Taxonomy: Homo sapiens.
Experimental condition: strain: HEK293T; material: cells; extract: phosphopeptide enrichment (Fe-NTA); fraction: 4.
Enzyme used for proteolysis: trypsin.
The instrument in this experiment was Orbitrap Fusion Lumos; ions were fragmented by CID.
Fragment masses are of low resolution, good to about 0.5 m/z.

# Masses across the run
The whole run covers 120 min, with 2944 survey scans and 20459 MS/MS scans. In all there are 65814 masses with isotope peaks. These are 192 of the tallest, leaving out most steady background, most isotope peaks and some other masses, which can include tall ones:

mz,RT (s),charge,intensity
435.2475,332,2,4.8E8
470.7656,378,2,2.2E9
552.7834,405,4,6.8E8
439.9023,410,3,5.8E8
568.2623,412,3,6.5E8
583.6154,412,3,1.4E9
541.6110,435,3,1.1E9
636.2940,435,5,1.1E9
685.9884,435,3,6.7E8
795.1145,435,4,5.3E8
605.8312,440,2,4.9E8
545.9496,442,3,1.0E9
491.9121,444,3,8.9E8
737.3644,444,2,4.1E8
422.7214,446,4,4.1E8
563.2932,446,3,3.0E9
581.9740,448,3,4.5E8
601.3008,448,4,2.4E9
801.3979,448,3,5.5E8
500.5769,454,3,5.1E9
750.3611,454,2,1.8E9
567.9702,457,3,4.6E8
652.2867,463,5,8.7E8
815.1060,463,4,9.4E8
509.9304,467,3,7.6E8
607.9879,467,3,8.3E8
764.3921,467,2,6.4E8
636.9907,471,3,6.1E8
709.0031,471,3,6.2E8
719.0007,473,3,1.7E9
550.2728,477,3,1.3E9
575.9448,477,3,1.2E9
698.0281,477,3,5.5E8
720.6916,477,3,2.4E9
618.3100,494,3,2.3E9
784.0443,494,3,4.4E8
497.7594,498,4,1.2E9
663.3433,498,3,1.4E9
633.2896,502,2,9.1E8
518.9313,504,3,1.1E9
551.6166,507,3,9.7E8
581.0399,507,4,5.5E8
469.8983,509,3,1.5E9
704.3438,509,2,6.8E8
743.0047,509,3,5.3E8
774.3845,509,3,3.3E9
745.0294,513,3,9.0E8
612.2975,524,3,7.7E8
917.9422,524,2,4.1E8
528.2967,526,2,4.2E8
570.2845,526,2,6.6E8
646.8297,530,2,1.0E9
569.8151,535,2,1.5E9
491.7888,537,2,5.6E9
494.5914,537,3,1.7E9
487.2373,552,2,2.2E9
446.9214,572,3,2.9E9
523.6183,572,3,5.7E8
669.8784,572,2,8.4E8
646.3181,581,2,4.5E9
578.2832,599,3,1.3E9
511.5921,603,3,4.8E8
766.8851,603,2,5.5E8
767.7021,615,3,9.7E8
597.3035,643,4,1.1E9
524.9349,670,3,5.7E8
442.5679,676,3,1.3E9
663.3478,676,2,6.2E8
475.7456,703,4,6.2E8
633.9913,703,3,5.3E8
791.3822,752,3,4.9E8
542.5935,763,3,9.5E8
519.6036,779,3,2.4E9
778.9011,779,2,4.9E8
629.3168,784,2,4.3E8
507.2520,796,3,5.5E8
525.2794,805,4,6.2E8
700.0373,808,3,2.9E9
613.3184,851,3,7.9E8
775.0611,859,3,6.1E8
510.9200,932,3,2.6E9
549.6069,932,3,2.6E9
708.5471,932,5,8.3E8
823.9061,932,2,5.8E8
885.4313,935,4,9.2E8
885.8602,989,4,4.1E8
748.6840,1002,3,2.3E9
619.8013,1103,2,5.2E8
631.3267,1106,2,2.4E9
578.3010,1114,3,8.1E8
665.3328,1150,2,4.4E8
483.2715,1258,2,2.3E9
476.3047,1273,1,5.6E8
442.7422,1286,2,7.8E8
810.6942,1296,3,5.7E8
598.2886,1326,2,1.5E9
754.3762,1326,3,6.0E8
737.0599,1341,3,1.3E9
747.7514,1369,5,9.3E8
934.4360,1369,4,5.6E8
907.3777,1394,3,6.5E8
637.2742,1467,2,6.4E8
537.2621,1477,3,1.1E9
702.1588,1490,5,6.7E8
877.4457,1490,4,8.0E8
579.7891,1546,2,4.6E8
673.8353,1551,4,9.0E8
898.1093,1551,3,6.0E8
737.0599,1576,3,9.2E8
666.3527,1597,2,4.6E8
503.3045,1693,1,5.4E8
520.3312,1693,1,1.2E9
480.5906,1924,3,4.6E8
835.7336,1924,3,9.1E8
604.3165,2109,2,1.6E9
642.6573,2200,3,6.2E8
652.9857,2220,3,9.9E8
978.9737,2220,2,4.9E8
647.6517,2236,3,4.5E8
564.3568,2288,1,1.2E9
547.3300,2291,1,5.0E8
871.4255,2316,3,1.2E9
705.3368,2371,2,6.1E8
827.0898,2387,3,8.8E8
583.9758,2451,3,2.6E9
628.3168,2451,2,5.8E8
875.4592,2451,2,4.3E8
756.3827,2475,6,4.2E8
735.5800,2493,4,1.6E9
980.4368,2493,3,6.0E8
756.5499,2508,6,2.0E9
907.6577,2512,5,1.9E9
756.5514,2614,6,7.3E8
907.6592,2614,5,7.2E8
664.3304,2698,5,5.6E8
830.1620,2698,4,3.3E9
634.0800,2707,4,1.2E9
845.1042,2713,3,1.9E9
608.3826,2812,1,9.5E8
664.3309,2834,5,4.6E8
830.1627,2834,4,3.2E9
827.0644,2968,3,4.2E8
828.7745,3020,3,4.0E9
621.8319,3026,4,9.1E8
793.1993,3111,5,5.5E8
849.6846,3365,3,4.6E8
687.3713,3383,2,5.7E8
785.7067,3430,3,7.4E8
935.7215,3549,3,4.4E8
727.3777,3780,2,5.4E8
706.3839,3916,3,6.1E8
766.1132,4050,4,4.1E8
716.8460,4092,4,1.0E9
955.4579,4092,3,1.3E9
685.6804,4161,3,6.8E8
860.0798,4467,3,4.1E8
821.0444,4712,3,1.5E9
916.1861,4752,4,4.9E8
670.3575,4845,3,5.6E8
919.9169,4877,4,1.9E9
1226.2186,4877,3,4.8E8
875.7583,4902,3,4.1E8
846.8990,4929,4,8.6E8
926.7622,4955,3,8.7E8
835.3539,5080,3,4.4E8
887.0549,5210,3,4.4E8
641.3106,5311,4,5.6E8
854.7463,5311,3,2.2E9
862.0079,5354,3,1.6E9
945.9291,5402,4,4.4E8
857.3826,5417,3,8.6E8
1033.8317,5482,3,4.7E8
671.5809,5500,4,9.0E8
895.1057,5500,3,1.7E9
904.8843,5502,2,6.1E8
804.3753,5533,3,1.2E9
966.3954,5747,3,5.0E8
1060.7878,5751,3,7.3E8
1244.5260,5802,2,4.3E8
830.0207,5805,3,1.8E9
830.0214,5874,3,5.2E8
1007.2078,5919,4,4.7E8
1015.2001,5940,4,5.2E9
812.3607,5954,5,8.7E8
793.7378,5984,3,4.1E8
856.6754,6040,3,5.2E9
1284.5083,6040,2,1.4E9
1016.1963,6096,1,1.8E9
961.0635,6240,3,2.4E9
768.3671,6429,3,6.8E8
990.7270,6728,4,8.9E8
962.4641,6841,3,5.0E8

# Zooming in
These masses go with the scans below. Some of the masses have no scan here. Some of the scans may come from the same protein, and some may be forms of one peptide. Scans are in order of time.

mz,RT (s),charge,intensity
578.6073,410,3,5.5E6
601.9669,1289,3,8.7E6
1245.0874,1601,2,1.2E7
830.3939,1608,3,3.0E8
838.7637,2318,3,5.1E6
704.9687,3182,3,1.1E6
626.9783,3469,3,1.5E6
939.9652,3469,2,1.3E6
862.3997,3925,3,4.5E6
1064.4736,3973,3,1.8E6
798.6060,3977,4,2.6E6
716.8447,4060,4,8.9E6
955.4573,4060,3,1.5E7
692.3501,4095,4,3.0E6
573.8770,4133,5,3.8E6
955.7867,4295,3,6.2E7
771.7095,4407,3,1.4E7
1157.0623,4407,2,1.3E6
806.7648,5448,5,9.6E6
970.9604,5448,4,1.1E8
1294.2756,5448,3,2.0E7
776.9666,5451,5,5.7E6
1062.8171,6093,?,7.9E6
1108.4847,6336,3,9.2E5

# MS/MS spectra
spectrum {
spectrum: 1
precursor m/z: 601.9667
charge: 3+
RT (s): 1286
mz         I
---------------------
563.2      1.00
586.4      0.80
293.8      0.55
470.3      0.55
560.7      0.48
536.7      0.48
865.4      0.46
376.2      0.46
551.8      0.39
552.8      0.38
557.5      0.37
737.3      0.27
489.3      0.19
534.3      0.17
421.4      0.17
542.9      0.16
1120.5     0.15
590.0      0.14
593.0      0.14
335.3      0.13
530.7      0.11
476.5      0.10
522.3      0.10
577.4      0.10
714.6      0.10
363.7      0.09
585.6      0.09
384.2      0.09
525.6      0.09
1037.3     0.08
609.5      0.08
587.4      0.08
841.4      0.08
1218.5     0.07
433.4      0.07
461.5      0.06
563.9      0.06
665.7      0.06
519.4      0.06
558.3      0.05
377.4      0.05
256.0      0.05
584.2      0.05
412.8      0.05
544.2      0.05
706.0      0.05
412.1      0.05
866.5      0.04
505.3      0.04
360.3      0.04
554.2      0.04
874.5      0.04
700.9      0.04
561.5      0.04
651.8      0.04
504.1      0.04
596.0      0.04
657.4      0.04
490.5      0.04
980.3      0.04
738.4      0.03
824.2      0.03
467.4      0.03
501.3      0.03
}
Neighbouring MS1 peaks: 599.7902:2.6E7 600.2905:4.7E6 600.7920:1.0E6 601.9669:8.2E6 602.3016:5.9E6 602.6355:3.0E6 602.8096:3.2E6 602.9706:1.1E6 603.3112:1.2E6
Putative peptide: [+229.1629]-MSTAM[+15.9949]GRSPS[+79.9663]PK[+229.1629] (tentative, 55%) or [+229.1629]-M[+15.9949]STAMGRSPS[+79.9663]PK[+229.1629] (speculative, 30%) or [+229.1629]-M[+15.9949]STAMGRS[+79.9663]PSPK[+229.1629] (speculative, 10%)
From: Gamma-interferon-inducible protein 16 (IFI16, Q16666)
Peaks accounted for, taking the likeliest candidate:
363.7	y5-H3PO4^2
376.2	y1
377.4	y1 isotope
384.2	b5^2
470.3	y7-H3PO4^2
519.4	y7^2
534.3	b8^2
593.0	y8^2
714.6	b11^2
737.3	y4
738.4	y4 isotope
1037.3	y7

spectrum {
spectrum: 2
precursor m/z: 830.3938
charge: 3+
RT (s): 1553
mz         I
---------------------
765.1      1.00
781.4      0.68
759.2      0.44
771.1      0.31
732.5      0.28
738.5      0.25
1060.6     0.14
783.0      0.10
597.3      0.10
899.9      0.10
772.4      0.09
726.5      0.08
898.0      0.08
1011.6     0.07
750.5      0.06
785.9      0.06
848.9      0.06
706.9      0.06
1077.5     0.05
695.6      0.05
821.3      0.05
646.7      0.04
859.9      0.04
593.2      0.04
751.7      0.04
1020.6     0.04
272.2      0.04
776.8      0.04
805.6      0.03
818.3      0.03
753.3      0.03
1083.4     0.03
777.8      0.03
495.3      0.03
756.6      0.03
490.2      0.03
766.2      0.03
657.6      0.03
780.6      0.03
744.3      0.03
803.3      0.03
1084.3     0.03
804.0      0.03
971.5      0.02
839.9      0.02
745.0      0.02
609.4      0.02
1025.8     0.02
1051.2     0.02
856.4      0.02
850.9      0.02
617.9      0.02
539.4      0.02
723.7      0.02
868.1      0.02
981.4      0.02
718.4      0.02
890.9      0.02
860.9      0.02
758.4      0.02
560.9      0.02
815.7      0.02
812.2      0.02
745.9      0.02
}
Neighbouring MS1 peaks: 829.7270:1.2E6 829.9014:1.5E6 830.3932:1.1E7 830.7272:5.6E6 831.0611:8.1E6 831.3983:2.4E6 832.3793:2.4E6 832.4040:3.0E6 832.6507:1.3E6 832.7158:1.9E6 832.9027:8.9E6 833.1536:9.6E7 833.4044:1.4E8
Putative peptide: [+229.1629]-AGLGS[+79.9663]PERPPK[+229.1629]TS[+79.9663]PGS[+79.9663]PR (fair, 75%) or [+229.1629]-AGLGS[+79.9663]PERPPK[+229.1629]T[+79.9663]SPGS[+79.9663]PR (speculative, 15%)
From: Coiled-coil domain-containing protein 86 (CCDC86, Q9H6F5)
Peaks accounted for, taking the likeliest candidate:
272.2	y2
490.2	b8-H3PO4^2
495.3	y5-H3PO4
593.2	y5
597.3	b5-H3PO4
609.4	y9-H3PO4^2
706.9	y10^2
772.4	b17^3
848.9	y13-H3PO4^2
898.0	y13^2
899.9	b13-H3PO4^2
1060.6	b16-H3PO4^2 or b8-NH3
1077.5	b8

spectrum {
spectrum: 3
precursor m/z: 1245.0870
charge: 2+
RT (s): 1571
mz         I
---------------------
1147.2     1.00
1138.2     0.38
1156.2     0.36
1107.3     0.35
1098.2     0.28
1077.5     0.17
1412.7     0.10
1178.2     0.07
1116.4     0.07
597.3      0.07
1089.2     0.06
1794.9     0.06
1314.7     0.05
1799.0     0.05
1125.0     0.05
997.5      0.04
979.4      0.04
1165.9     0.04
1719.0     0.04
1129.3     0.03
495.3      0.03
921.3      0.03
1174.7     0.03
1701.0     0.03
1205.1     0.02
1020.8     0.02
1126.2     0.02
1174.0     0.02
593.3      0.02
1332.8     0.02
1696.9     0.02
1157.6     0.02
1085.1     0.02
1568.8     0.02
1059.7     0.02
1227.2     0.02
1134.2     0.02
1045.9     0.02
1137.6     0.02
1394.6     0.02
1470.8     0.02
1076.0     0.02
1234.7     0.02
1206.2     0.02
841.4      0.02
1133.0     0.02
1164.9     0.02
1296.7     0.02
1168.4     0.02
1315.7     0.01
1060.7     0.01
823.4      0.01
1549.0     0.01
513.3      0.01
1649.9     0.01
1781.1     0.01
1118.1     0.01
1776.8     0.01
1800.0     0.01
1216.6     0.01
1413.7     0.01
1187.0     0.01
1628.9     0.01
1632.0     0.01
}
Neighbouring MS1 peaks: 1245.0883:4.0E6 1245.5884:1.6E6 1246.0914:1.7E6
Putative peptide: [+229.1629]-AGLGS[+79.9663]PERPPK[+229.1629]TS[+79.9663]PGS[+79.9663]PR (good, 95%)
From: Coiled-coil domain-containing protein 86 (CCDC86, Q9H6F5)
Peaks accounted for:
495.3	y5-H3PO4
593.3	y5
597.3	b5-H3PO4
823.4	b7-H3PO4
921.3	b7
979.4	b8-H3PO4
997.5	b14^2
1059.7	b8-H2O
1077.5	b8
1157.6	b9-NH3
1174.7	b9
1314.7	y10-H3PO4
1412.7	y10
1413.7	y10 isotope
1470.8	y11-H3PO4
1568.8	y11
1628.9	b11
1632.0	b12-H3PO4
1696.9	y13-H3PO4
1794.9	y13
1799.0	b13-H3PO4
1800.0	b13-H3PO4 isotope

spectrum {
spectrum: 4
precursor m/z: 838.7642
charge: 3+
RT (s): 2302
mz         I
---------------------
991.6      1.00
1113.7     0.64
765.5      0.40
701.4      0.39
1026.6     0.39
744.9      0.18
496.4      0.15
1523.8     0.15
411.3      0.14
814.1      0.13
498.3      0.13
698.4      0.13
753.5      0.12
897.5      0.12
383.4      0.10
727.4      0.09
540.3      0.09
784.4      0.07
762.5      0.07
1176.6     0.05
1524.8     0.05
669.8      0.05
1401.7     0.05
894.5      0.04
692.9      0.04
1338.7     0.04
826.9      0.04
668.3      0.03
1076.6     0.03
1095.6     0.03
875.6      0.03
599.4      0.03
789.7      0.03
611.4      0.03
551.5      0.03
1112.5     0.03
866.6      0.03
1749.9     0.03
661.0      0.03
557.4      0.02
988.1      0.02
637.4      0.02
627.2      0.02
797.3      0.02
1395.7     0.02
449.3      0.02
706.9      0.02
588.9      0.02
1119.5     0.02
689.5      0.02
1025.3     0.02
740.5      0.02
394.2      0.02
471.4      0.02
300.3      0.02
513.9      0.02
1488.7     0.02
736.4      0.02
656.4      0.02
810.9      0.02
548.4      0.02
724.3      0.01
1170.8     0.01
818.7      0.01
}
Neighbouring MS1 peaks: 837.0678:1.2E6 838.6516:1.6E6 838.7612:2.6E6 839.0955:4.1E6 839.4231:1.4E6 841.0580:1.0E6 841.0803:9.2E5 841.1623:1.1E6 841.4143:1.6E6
Putative peptide: [+229.1629]-LQQGAGLESPQGQPEPGAAS[-18.0106]PQR (good, 85%)
From: Coiled-coil domain-containing protein 86 (CCDC86, Q9H6F5)
Peaks accounted for:
383.4	y8^2
471.4	b2
496.4	y10^2
540.3	y5
551.5	y11-H2O^2
557.4	b9^2
599.4	b3
611.4	y6
656.4	b4
661.0	b11-H2O^2
668.3	y7
669.8	b11^2
698.4	b12^2
701.4	y14^2
727.4	b5
744.9	y15^2
753.5	b13-H2O^2
762.5	b13^2
765.5	y8
784.4	b6
875.6	b15^2
897.5	b7
988.1	b18^2
991.6	y10
1026.6	b8
1095.6	b9-H2O
1113.7	b9
1176.6	y12
1338.7	b11
1401.7	y14
1488.7	y15
1523.8	b13
1524.8	b13 isotope
1749.9	b15

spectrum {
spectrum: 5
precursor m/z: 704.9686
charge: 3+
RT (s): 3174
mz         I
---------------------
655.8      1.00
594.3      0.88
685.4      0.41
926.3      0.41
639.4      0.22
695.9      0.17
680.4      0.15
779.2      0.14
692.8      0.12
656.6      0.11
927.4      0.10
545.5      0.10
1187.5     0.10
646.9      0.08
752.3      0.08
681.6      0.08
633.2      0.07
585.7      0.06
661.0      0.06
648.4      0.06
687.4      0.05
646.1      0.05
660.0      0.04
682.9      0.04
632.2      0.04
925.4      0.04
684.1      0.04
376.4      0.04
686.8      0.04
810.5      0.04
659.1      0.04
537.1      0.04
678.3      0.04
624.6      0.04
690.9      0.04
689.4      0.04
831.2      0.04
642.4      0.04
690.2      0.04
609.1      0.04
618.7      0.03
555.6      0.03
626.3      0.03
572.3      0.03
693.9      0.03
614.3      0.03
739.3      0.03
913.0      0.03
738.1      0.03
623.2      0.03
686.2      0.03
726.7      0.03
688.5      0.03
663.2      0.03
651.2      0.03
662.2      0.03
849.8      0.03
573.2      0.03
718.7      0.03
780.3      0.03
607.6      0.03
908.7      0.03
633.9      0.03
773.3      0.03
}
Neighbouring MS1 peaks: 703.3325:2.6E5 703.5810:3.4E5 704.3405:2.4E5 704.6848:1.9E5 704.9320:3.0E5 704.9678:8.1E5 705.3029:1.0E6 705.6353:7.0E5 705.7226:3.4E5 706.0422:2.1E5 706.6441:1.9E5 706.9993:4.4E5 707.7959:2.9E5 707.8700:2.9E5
Putative peptide: no confident match

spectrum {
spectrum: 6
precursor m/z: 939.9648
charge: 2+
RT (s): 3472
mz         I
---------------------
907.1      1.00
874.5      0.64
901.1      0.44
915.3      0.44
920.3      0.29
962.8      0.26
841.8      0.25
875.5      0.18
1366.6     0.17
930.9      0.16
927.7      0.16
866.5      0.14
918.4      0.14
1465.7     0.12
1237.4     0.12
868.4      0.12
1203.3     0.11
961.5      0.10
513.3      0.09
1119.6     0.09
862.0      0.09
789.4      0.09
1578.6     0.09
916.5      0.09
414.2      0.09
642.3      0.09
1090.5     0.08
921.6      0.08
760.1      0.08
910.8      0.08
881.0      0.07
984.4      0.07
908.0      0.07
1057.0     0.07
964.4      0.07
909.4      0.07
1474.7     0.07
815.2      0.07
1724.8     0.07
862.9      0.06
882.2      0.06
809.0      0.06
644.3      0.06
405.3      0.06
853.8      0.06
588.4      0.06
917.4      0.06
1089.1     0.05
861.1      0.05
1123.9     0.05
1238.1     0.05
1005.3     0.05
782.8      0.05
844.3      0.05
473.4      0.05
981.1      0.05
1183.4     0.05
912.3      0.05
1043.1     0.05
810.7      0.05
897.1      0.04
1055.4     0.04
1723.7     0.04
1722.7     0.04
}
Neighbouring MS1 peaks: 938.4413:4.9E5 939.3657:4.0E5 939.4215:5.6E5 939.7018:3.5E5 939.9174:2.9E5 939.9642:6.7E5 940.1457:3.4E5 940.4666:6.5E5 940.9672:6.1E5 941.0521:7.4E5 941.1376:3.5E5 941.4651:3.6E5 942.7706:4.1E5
Putative peptide: [+229.1629]-ALVEFESNPEETRE (firm, 99%)
From: Coiled-coil domain-containing protein 86 (CCDC86, Q9H6F5)
Peaks accounted for:
405.3	y3
414.2	b2
513.3	b3
642.3	b4
760.1	y6
789.4	b5
866.5	b13^2
874.5	y7
875.5	y7 isotope
918.4	b6
930.9	parent-H2O^2
961.5	y8
1005.3	b7
1090.5	y9
1119.6	b8
1237.4	y10
1366.6	y11
1465.7	y12
1474.7	b11
1578.6	y13

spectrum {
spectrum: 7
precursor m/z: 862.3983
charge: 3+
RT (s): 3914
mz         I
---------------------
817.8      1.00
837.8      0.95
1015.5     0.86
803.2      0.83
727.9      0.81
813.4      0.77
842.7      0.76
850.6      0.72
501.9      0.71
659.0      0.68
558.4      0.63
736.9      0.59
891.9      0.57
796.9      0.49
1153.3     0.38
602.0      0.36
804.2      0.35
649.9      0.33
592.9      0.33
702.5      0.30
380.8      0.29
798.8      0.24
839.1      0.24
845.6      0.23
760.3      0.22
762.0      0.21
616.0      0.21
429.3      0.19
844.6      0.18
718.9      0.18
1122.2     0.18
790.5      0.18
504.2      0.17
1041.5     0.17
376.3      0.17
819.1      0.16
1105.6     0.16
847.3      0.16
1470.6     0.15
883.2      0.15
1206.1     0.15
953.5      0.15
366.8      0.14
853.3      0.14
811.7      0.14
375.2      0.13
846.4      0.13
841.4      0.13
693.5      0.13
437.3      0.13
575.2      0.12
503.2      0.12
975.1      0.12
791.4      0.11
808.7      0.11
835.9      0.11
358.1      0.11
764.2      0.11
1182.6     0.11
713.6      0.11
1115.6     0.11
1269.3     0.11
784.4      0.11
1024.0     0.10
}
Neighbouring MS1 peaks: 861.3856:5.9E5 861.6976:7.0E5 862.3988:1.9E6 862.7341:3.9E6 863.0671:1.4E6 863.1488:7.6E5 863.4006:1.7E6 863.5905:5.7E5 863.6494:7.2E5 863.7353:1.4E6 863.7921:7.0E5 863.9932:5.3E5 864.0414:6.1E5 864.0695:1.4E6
Putative peptide: [+229.1629]-QAPPHIELSNSS[+79.9663]PDPMAEAER (fair, 80%) or [+229.1629]-QAPPHIELSNS[+79.9663]SPDPMAEAER (speculative, 10%) or [+229.1629]-QAPPHIELS[+79.9663]NSSPDPMAEAER (speculative, 5%)
From: PALM2-AKAP2 fusion protein (PALM2AKAP2, Q9Y2D5)
Peaks accounted for, taking the likeliest candidate:
358.1	b1 or y3-NH3
375.2	y3
380.8	b5^2
429.3	b2
437.3	b6^2
501.9	b7^2
504.2	y4
558.4	b8^2
575.2	y5
602.0	b9^2
649.9	b10-H2O^2
659.0	b10^2
693.5	b11-H2O^2
702.5	b11^2
736.9	b12-H3PO4^2
760.3	b5
803.2	y7
804.2	y7 isotope
891.9	b14^2
1015.5	y9
1041.5	b17^2
1115.6	b8
1206.1	b20^2
1269.3	y11
1470.6	y13

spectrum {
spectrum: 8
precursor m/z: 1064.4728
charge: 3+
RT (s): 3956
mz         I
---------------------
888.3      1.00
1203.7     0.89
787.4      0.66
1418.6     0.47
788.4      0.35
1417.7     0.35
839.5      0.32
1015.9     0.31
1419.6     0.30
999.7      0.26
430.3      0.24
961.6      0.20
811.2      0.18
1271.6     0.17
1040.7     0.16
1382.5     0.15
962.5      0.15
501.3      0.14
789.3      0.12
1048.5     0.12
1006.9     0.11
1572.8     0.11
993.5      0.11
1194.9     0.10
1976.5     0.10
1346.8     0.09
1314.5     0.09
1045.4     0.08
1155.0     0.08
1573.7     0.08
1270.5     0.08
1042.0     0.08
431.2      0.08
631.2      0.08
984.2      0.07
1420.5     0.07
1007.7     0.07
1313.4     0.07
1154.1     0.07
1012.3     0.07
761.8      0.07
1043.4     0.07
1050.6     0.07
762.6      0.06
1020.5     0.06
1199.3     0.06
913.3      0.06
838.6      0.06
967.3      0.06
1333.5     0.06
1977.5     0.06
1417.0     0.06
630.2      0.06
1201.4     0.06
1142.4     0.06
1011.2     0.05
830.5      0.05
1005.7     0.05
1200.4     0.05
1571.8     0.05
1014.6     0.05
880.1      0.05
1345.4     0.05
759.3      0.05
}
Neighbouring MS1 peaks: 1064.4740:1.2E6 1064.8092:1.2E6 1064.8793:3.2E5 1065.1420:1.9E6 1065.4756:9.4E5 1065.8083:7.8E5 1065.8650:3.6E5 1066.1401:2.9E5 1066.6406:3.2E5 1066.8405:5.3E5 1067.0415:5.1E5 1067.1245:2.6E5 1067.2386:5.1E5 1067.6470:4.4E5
Putative peptide: [+229.1629]-MPETVPQEEM[+15.9949]PGPPLNSES[+79.9663]GEEAPTGR (good, 90%) or [+229.1629]-MPETVPQEEM[+15.9949]PGPPLNS[+79.9663]ESGEEAPTGR (speculative, 10%)
From: DNA-directed RNA polymerase I subunit RPA34 (POLR1G, O15446)
Peaks accounted for, taking the likeliest candidate:
430.3	y4 or a2
501.3	y5
630.2	y6
759.3	y7
761.8	y15-H3PO4^2
787.4	b5
788.4	b5 isotope
811.2	y15^2
830.5	y16-H2O^2
839.5	y16^2
888.3	y17^2
961.6	y18^2
1012.3	b7
1014.6	y10-H3PO4
1040.7	b17^2
1154.1	y22-H3PO4^2
1155.0	y21^2
1199.3	y11
1200.4	y11 isotope
1270.5	b9
1313.4	y12
1417.7	b10
1571.8	b12

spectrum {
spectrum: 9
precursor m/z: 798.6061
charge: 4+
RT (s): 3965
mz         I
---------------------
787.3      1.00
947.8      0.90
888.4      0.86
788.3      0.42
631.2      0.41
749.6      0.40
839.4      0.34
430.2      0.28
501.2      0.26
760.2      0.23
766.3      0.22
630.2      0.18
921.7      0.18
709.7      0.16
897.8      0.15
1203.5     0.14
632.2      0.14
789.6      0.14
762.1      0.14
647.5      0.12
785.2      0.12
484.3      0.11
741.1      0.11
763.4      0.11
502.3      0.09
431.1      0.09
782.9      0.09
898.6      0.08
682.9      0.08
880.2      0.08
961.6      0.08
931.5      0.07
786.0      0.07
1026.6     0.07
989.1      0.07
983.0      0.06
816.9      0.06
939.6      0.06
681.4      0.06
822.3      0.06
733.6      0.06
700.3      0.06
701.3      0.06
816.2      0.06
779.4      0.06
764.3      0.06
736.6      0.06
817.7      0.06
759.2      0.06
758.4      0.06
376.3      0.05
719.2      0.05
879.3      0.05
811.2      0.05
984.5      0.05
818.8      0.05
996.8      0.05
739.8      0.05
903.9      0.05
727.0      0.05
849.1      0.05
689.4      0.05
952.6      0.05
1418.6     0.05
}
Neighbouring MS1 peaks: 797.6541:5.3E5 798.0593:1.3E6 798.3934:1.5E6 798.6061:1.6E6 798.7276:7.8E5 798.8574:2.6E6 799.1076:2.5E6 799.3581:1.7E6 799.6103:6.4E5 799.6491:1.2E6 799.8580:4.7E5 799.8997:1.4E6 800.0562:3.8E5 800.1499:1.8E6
Putative peptide: [+229.1629]-MPETVPQEEM[+15.9949]PGPPLNSES[+79.9663]GEEAPTGR (tentative, 50%) or [+229.1629]-MPETVPQEEM[+15.9949]PGPPLNS[+79.9663]ESGEEAPTGR (tentative, 40%) or [+229.1629]-M[+15.9949]PETVPQEEMPGPPLNS[+79.9663]ESGEEAPTGR (speculative, 10%)
From: DNA-directed RNA polymerase I subunit RPA34 (POLR1G, O15446)
Peaks accounted for, taking the likeliest candidate:
430.2	y4 or a2
484.3	y5-NH3
501.2	y5
502.3	y5 isotope
630.2	y6
759.2	y7
762.1	y14^2 or y15-H3PO4^2
787.3	b5
788.3	b5 isotope
816.2	y8
839.4	y16^2
888.4	y17^2
961.6	y18^2

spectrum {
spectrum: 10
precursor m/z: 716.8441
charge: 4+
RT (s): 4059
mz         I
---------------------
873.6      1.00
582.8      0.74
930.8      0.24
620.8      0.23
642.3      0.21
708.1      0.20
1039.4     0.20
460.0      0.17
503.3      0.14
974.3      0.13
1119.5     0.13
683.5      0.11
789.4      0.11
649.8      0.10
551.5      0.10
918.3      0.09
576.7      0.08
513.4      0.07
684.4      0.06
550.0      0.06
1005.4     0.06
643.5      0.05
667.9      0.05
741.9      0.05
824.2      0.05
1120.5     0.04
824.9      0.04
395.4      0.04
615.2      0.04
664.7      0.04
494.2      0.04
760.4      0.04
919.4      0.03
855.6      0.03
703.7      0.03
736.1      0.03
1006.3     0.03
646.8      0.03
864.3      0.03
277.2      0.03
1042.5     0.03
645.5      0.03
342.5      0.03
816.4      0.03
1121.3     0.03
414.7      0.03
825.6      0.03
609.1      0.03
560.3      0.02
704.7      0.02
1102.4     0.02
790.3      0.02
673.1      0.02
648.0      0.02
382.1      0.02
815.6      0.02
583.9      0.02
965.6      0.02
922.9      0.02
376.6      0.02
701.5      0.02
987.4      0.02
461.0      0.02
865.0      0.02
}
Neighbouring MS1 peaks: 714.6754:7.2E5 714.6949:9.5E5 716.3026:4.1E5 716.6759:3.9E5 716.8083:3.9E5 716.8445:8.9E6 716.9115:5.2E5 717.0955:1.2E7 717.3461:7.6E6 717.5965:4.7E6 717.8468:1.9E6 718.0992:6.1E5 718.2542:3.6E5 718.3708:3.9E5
Against scan 6, the neutral mass is about 985.43 Da heavier. Recurring here: scan 6's b3, b4, b5, b6, b7 and b8.
Putative peptide: [+229.1629]-ALVEFESNPEETREPGS[+79.9663]PPSVQR (good, 95%)
From: Coiled-coil domain-containing protein 86 (CCDC86, Q9H6F5)
Peaks accounted for:
460.0	b6^2
513.4	b3
582.8	y15^3
620.8	y16^3
642.3	b4
645.5	y11^2
646.8	y12-H3PO4^2
649.8	y17^3
683.5	y6
684.4	y6 isotope
760.4	y13^2
789.4	b5
790.3	b5 isotope
873.6	y15^2
918.3	b6
919.4	b6 isotope
930.8	b14^2 or y16^2
974.3	y17^2
1005.4	b7
1006.3	b7 isotope
1042.5	b17-H3PO4^2
1119.5	b8
1120.5	b8 isotope

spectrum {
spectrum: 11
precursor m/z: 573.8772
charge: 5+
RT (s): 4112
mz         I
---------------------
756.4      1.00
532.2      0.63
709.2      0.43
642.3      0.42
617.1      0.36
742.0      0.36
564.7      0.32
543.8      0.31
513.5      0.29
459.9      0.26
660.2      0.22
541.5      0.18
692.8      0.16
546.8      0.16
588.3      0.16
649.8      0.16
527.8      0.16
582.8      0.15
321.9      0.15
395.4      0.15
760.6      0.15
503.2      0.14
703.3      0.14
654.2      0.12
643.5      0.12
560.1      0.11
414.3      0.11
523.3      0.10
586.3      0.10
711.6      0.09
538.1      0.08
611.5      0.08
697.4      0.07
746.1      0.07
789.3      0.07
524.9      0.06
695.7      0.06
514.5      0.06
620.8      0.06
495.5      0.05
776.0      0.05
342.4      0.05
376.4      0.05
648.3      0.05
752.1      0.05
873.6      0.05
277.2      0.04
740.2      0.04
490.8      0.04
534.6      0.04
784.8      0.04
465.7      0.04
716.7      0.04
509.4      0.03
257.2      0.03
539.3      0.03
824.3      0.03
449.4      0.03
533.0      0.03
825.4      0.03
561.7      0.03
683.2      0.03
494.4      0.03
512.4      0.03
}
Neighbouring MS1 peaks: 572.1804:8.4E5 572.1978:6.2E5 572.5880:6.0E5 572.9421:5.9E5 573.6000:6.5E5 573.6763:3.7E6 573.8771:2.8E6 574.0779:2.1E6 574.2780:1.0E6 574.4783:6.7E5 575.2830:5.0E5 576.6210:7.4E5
Putative peptide: [+229.1629]-ALVEFESNPEETREPGS[+79.9663]PPSVQR picked at isotope +1 (good, 85%)
From: Coiled-coil domain-containing protein 86 (CCDC86, Q9H6F5)
Peaks accounted for:
414.3	b2
459.9	b6^2
513.5	b3
514.5	b3 isotope
582.8	y15^3
586.3	y5
642.3	b4
643.5	b4 isotope
649.8	y17^3
692.8	y18^3
709.2	y19-H3PO4^3
711.6	y13-H3PO4^2
742.0	y19^3
760.6	y13^2
776.0	y14-H3PO4^2
873.6	y15^2

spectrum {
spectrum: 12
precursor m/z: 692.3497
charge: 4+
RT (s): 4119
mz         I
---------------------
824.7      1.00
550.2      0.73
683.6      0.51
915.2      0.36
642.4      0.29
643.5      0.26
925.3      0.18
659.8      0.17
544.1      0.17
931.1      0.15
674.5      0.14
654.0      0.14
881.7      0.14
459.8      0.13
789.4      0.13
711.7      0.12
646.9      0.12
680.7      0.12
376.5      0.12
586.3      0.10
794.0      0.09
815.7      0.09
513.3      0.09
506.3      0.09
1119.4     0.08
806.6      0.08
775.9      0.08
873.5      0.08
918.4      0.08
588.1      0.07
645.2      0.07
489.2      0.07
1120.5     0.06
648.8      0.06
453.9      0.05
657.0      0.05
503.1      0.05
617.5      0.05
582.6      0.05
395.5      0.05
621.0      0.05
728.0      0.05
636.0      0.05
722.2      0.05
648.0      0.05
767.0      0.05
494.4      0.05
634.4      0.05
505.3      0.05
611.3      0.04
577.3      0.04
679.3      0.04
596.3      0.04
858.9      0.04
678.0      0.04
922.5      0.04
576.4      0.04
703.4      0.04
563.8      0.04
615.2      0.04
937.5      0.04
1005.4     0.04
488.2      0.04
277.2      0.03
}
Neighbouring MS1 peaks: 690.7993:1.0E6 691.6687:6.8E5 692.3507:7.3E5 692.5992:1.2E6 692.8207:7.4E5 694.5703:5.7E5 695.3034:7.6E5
Against scan 10, the neutral mass is about 97.98 Da lighter. The peaks in common include that scan's b3, b4, b5, b6, b6^2, b7 and b8. Moved by the same mass, divided by the ion's charge: that scan's y11^2 to 596.3, y13^2 to 711.7, y15^2 to 824.7, y15^3 to 550.2, y17^2 to 925.3.
Putative peptide: [+229.1629]-ALVEFESNPEETREPGS[-18.0106]PPSVQR (good, 85%)
From: Coiled-coil domain-containing protein 86 (CCDC86, Q9H6F5)
Peaks accounted for:
459.8	b6^2
489.2	y4
513.3	b3
550.2	y15^3
586.3	y5
596.3	y11^2
642.4	b4
646.9	y12^2
711.7	y13^2
775.9	y14^2
789.4	b5
824.7	y15^2
881.7	y16^2
918.4	b6
925.3	y17^2
931.1	b14^2
1005.4	b7
1119.4	b8
1120.5	b8 isotope

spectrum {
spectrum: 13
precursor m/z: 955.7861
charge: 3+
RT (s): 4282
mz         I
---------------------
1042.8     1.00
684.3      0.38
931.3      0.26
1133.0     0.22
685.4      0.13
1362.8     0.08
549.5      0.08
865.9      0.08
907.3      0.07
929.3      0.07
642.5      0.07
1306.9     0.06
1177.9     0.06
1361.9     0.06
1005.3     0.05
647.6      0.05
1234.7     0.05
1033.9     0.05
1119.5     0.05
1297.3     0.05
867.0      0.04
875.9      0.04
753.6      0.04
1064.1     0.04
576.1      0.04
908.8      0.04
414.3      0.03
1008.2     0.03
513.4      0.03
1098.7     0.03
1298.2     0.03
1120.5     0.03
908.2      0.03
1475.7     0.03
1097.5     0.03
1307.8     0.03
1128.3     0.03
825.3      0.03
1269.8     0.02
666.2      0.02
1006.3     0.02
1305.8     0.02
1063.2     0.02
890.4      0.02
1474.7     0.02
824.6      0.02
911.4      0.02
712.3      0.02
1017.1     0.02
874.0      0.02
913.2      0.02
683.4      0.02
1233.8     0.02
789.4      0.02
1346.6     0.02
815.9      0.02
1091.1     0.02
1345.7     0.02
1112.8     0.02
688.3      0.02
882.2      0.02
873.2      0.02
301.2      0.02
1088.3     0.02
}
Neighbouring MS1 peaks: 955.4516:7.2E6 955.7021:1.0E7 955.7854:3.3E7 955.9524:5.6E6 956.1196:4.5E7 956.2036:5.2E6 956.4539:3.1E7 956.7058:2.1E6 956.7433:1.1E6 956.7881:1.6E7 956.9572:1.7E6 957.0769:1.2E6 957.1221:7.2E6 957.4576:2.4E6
Against scan 10, the neutral mass is about 0.99 Da heavier. Recurring here: that scan's b3, b4, b5, b8 and y15^2.
Putative peptide: [+229.1629]-ALVEFESNPEETREPGSPPS[+79.9663]VQ[+0.9840]R (fair, 80%) or [+229.1629]-ALVEFESNPEETREPGS[+79.9663]PPSVQR picked at isotope +1 (speculative, 5%)
From: Coiled-coil domain-containing protein 86 (CCDC86, Q9H6F5)
Peaks accounted for, taking the likeliest candidate:
301.2	b1
414.3	b2
513.4	b3
642.5	b4
647.6	y12-H3PO4^2
666.2	y6-H3PO4
789.4	b5
874.0	y15^2
907.3	y9-H3PO4
931.3	y16^2 or b14^2
1042.8	b17-H2O^2 or b17-NH3^2
1119.5	b8
1120.5	b8 isotope
1297.3	b22-H3PO4^2
1474.7	b11

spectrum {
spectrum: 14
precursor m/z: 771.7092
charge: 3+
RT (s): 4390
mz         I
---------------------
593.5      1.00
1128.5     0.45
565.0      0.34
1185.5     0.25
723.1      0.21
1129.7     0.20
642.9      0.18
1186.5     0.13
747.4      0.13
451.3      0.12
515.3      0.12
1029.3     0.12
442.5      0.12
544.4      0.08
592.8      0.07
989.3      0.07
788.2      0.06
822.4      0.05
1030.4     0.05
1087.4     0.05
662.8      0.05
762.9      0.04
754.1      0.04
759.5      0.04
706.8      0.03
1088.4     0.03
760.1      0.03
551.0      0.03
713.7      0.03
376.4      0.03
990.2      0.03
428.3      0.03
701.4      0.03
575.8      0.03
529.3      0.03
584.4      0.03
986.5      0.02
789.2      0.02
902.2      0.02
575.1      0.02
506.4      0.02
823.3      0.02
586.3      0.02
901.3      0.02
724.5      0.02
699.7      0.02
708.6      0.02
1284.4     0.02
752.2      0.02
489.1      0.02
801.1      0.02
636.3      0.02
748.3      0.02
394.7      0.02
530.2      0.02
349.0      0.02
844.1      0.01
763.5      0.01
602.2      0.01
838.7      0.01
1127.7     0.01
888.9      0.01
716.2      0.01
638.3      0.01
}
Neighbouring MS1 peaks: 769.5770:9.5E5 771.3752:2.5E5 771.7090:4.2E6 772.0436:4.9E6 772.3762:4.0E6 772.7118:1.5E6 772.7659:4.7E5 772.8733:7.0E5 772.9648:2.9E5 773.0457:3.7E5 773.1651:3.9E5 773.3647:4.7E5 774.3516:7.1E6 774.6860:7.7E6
Putative peptide: [+229.1629]-DALGDSLQVPVS[+79.9663]PSSTTSSR (good, 95%)
From: PALM2-AKAP2 fusion protein (PALM2AKAP2, Q9Y2D5)
Peaks accounted for:
451.3	b7^2
515.3	b8^2
529.3	b3
544.4	y11-H3PO4^2 or y10^2
551.0	y5
565.0	b9^2
586.3	b4
593.5	y11^2
642.9	y12^2
662.8	b11^2
701.4	b5
706.8	y13^2
788.2	b6
789.2	b6 isotope
822.4	y8
823.3	y8 isotope
901.3	b7
989.3	y9
990.2	y9 isotope
1029.3	b8
1030.4	b8 isotope
1087.4	y11-H3PO4
1128.5	b9
1185.5	y11
1186.5	y11 isotope

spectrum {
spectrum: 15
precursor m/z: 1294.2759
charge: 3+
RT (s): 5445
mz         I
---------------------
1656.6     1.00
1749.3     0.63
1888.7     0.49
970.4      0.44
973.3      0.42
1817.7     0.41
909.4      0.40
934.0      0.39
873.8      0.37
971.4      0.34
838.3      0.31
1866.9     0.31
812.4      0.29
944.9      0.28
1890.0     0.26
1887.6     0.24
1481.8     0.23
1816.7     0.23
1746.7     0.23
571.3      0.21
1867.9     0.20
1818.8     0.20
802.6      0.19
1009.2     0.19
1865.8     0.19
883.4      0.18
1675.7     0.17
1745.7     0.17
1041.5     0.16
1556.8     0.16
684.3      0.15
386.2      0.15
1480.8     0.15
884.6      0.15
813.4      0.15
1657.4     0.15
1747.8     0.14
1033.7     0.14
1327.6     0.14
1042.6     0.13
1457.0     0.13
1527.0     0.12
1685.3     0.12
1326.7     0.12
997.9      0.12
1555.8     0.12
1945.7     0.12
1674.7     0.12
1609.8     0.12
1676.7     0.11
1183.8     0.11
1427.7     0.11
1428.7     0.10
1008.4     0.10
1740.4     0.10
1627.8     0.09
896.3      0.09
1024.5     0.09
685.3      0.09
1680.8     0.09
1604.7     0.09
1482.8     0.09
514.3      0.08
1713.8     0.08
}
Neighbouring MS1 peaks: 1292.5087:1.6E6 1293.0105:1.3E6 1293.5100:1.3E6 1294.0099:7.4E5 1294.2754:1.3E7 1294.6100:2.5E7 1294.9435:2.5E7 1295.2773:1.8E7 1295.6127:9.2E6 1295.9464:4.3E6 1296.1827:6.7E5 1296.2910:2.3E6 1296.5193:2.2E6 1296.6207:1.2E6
Putative peptide: [+229.1629]-IGPPS[+79.9663]PGDDEEEAAAAAGAPAAAGATGDLASAQLGGAPNR (good, 90%)
From: Transcription factor Sp3 (SP3, Q02447)
Peaks accounted for:
386.2	y3
514.3	y5
571.3	y6
684.3	y7
685.3	y7 isotope
812.4	y8
813.4	y8 isotope
883.4	y9
970.4	y10
971.4	y10 isotope
997.9	y23^2
1008.4	b20-H3PO4^2 or b19^2
1041.5	y11
1042.6	y11 isotope
1326.7	y14
1427.7	y15
1428.7	y15 isotope
1555.8	y17
1656.6	b14-H2O
1657.4	b14-H2O isotope
1674.7	b14
1680.8	y19-NH3
1745.7	b15
1816.7	b16
1865.8	y21
1887.6	b17

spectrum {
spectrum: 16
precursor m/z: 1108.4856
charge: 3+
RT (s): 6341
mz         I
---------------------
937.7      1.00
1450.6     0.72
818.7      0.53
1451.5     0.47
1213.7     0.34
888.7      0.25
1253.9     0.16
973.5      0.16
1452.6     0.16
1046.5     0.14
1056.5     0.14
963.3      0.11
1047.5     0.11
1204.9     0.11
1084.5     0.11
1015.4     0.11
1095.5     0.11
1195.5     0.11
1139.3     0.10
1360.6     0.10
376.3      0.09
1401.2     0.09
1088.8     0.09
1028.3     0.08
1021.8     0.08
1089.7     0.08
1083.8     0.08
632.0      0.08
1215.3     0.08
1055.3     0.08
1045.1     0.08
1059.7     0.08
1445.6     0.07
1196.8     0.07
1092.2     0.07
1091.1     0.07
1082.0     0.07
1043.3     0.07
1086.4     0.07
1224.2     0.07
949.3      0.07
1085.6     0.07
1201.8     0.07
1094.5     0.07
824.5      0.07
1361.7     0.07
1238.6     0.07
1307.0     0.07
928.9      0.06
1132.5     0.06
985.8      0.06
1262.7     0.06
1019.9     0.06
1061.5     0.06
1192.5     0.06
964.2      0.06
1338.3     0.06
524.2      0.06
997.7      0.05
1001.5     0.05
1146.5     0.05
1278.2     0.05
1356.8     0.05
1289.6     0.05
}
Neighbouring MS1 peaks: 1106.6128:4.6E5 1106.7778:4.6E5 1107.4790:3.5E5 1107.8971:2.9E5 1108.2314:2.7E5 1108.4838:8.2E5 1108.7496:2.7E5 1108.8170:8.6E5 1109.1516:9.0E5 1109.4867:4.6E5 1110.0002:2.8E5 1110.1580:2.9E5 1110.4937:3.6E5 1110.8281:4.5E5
Putative peptide: [+229.1629]-WDNDDMTDDIPESSLFS[+79.9663]PMPSEEK[+229.1629] (good, 85%)
From: Anillin (ANLN, Q9NQW6)
Peaks accounted for:
376.3	y1
632.0	y9-H3PO4^2
818.7	y5
824.5	y12^2
888.7	y14-H3PO4^2 or y13^2
937.7	y14^2
973.5	b15-H2O^2
1046.5	y7
1047.5	y7 isotope
1139.3	b18-H3PO4^2
1195.5	y8-H2O
1204.9	b19-H3PO4^2
1213.7	y8
1253.9	b19^2
1262.7	y9-H3PO4
1360.6	y9
1361.7	y9 isotope
1401.2	b22-H2O^2
1445.6	y23-H2O^2
1450.6	b10
1451.5	b10 isotope

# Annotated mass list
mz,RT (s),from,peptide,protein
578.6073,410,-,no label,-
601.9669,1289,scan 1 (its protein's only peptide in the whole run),[+229.1629]-MSTAM[+15.9949]GRSPS[+79.9663]PK[+229.1629] (site uncertain),IFI16 (rests on one peptide)
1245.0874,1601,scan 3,[+229.1629]-AGLGS[+79.9663]PERPPK[+229.1629]TS[+79.9663]PGS[+79.9663]PR,CCDC86
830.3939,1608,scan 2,[+229.1629]-AGLGS[+79.9663]PERPPK[+229.1629]TS[+79.9663]PGS[+79.9663]PR (site uncertain),CCDC86
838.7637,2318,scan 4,[+229.1629]-LQQGAGLESPQGQPEPGAAS[-18.0106]PQR,CCDC86
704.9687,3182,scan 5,no label,-
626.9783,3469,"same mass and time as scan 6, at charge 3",[+229.1629]-ALVEFESNPEETRE,CCDC86
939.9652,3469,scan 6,[+229.1629]-ALVEFESNPEETRE,CCDC86
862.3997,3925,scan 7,[+229.1629]-QAPPHIELSNSS[+79.9663]PDPMAEAER (site uncertain),PALM2AKAP2
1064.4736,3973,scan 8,[+229.1629]-MPETVPQEEM[+15.9949]PGPPLNSES[+79.9663]GEEAPTGR (site uncertain),POLR1G
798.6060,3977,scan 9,[+229.1629]-MPETVPQEEM[+15.9949]PGPPLNSES[+79.9663]GEEAPTGR (site uncertain),POLR1G
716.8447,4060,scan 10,[+229.1629]-ALVEFESNPEETREPGS[+79.9663]PPSVQR,CCDC86
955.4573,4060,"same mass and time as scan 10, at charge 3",[+229.1629]-ALVEFESNPEETREPGS[+79.9663]PPSVQR,CCDC86
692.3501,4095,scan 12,[+229.1629]-ALVEFESNPEETREPGS[-18.0106]PPSVQR,CCDC86
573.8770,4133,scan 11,[+229.1629]-ALVEFESNPEETREPGS[+79.9663]PPSVQR picked at isotope +1,CCDC86
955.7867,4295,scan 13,[+229.1629]-ALVEFESNPEETREPGSPPS[+79.9663]VQ[+0.9840]R (modification uncertain),CCDC86
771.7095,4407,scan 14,[+229.1629]-DALGDSLQVPVS[+79.9663]PSSTTSSR,PALM2AKAP2
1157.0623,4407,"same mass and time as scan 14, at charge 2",[+229.1629]-DALGDSLQVPVS[+79.9663]PSSTTSSR,PALM2AKAP2
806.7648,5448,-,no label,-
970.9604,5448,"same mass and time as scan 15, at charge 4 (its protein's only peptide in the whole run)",[+229.1629]-IGPPS[+79.9663]PGDDEEEAAAAAGAPAAAGATGDLASAQLGGAPNR,SP3 (rests on one peptide)
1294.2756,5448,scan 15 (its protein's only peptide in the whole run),[+229.1629]-IGPPS[+79.9663]PGDDEEEAAAAAGAPAAAGATGDLASAQLGGAPNR,SP3 (rests on one peptide)
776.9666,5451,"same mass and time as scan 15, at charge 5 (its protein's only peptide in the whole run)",[+229.1629]-IGPPS[+79.9663]PGDDEEEAAAAAGAPAAAGATGDLASAQLGGAPNR,SP3 (rests on one peptide)
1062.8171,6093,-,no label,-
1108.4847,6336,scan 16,[+229.1629]-WDNDDMTDDIPESSLFS[+79.9663]PMPSEEK[+229.1629],ANLN

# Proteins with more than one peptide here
- Scans 2, 3, 4, 6, 10, 11, 12 and 13: 4 peptides of Coiled-coil domain-containing protein 86 (CCDC86, Q9H6F5). These scans cover residues 31-94 of its 360 residues.
- Scans 7 and 14: 2 peptides of PALM2-AKAP2 fusion protein (PALM2AKAP2, Q9Y2D5). These scans cover residues 341-361 and 372-391 of its 1103 residues.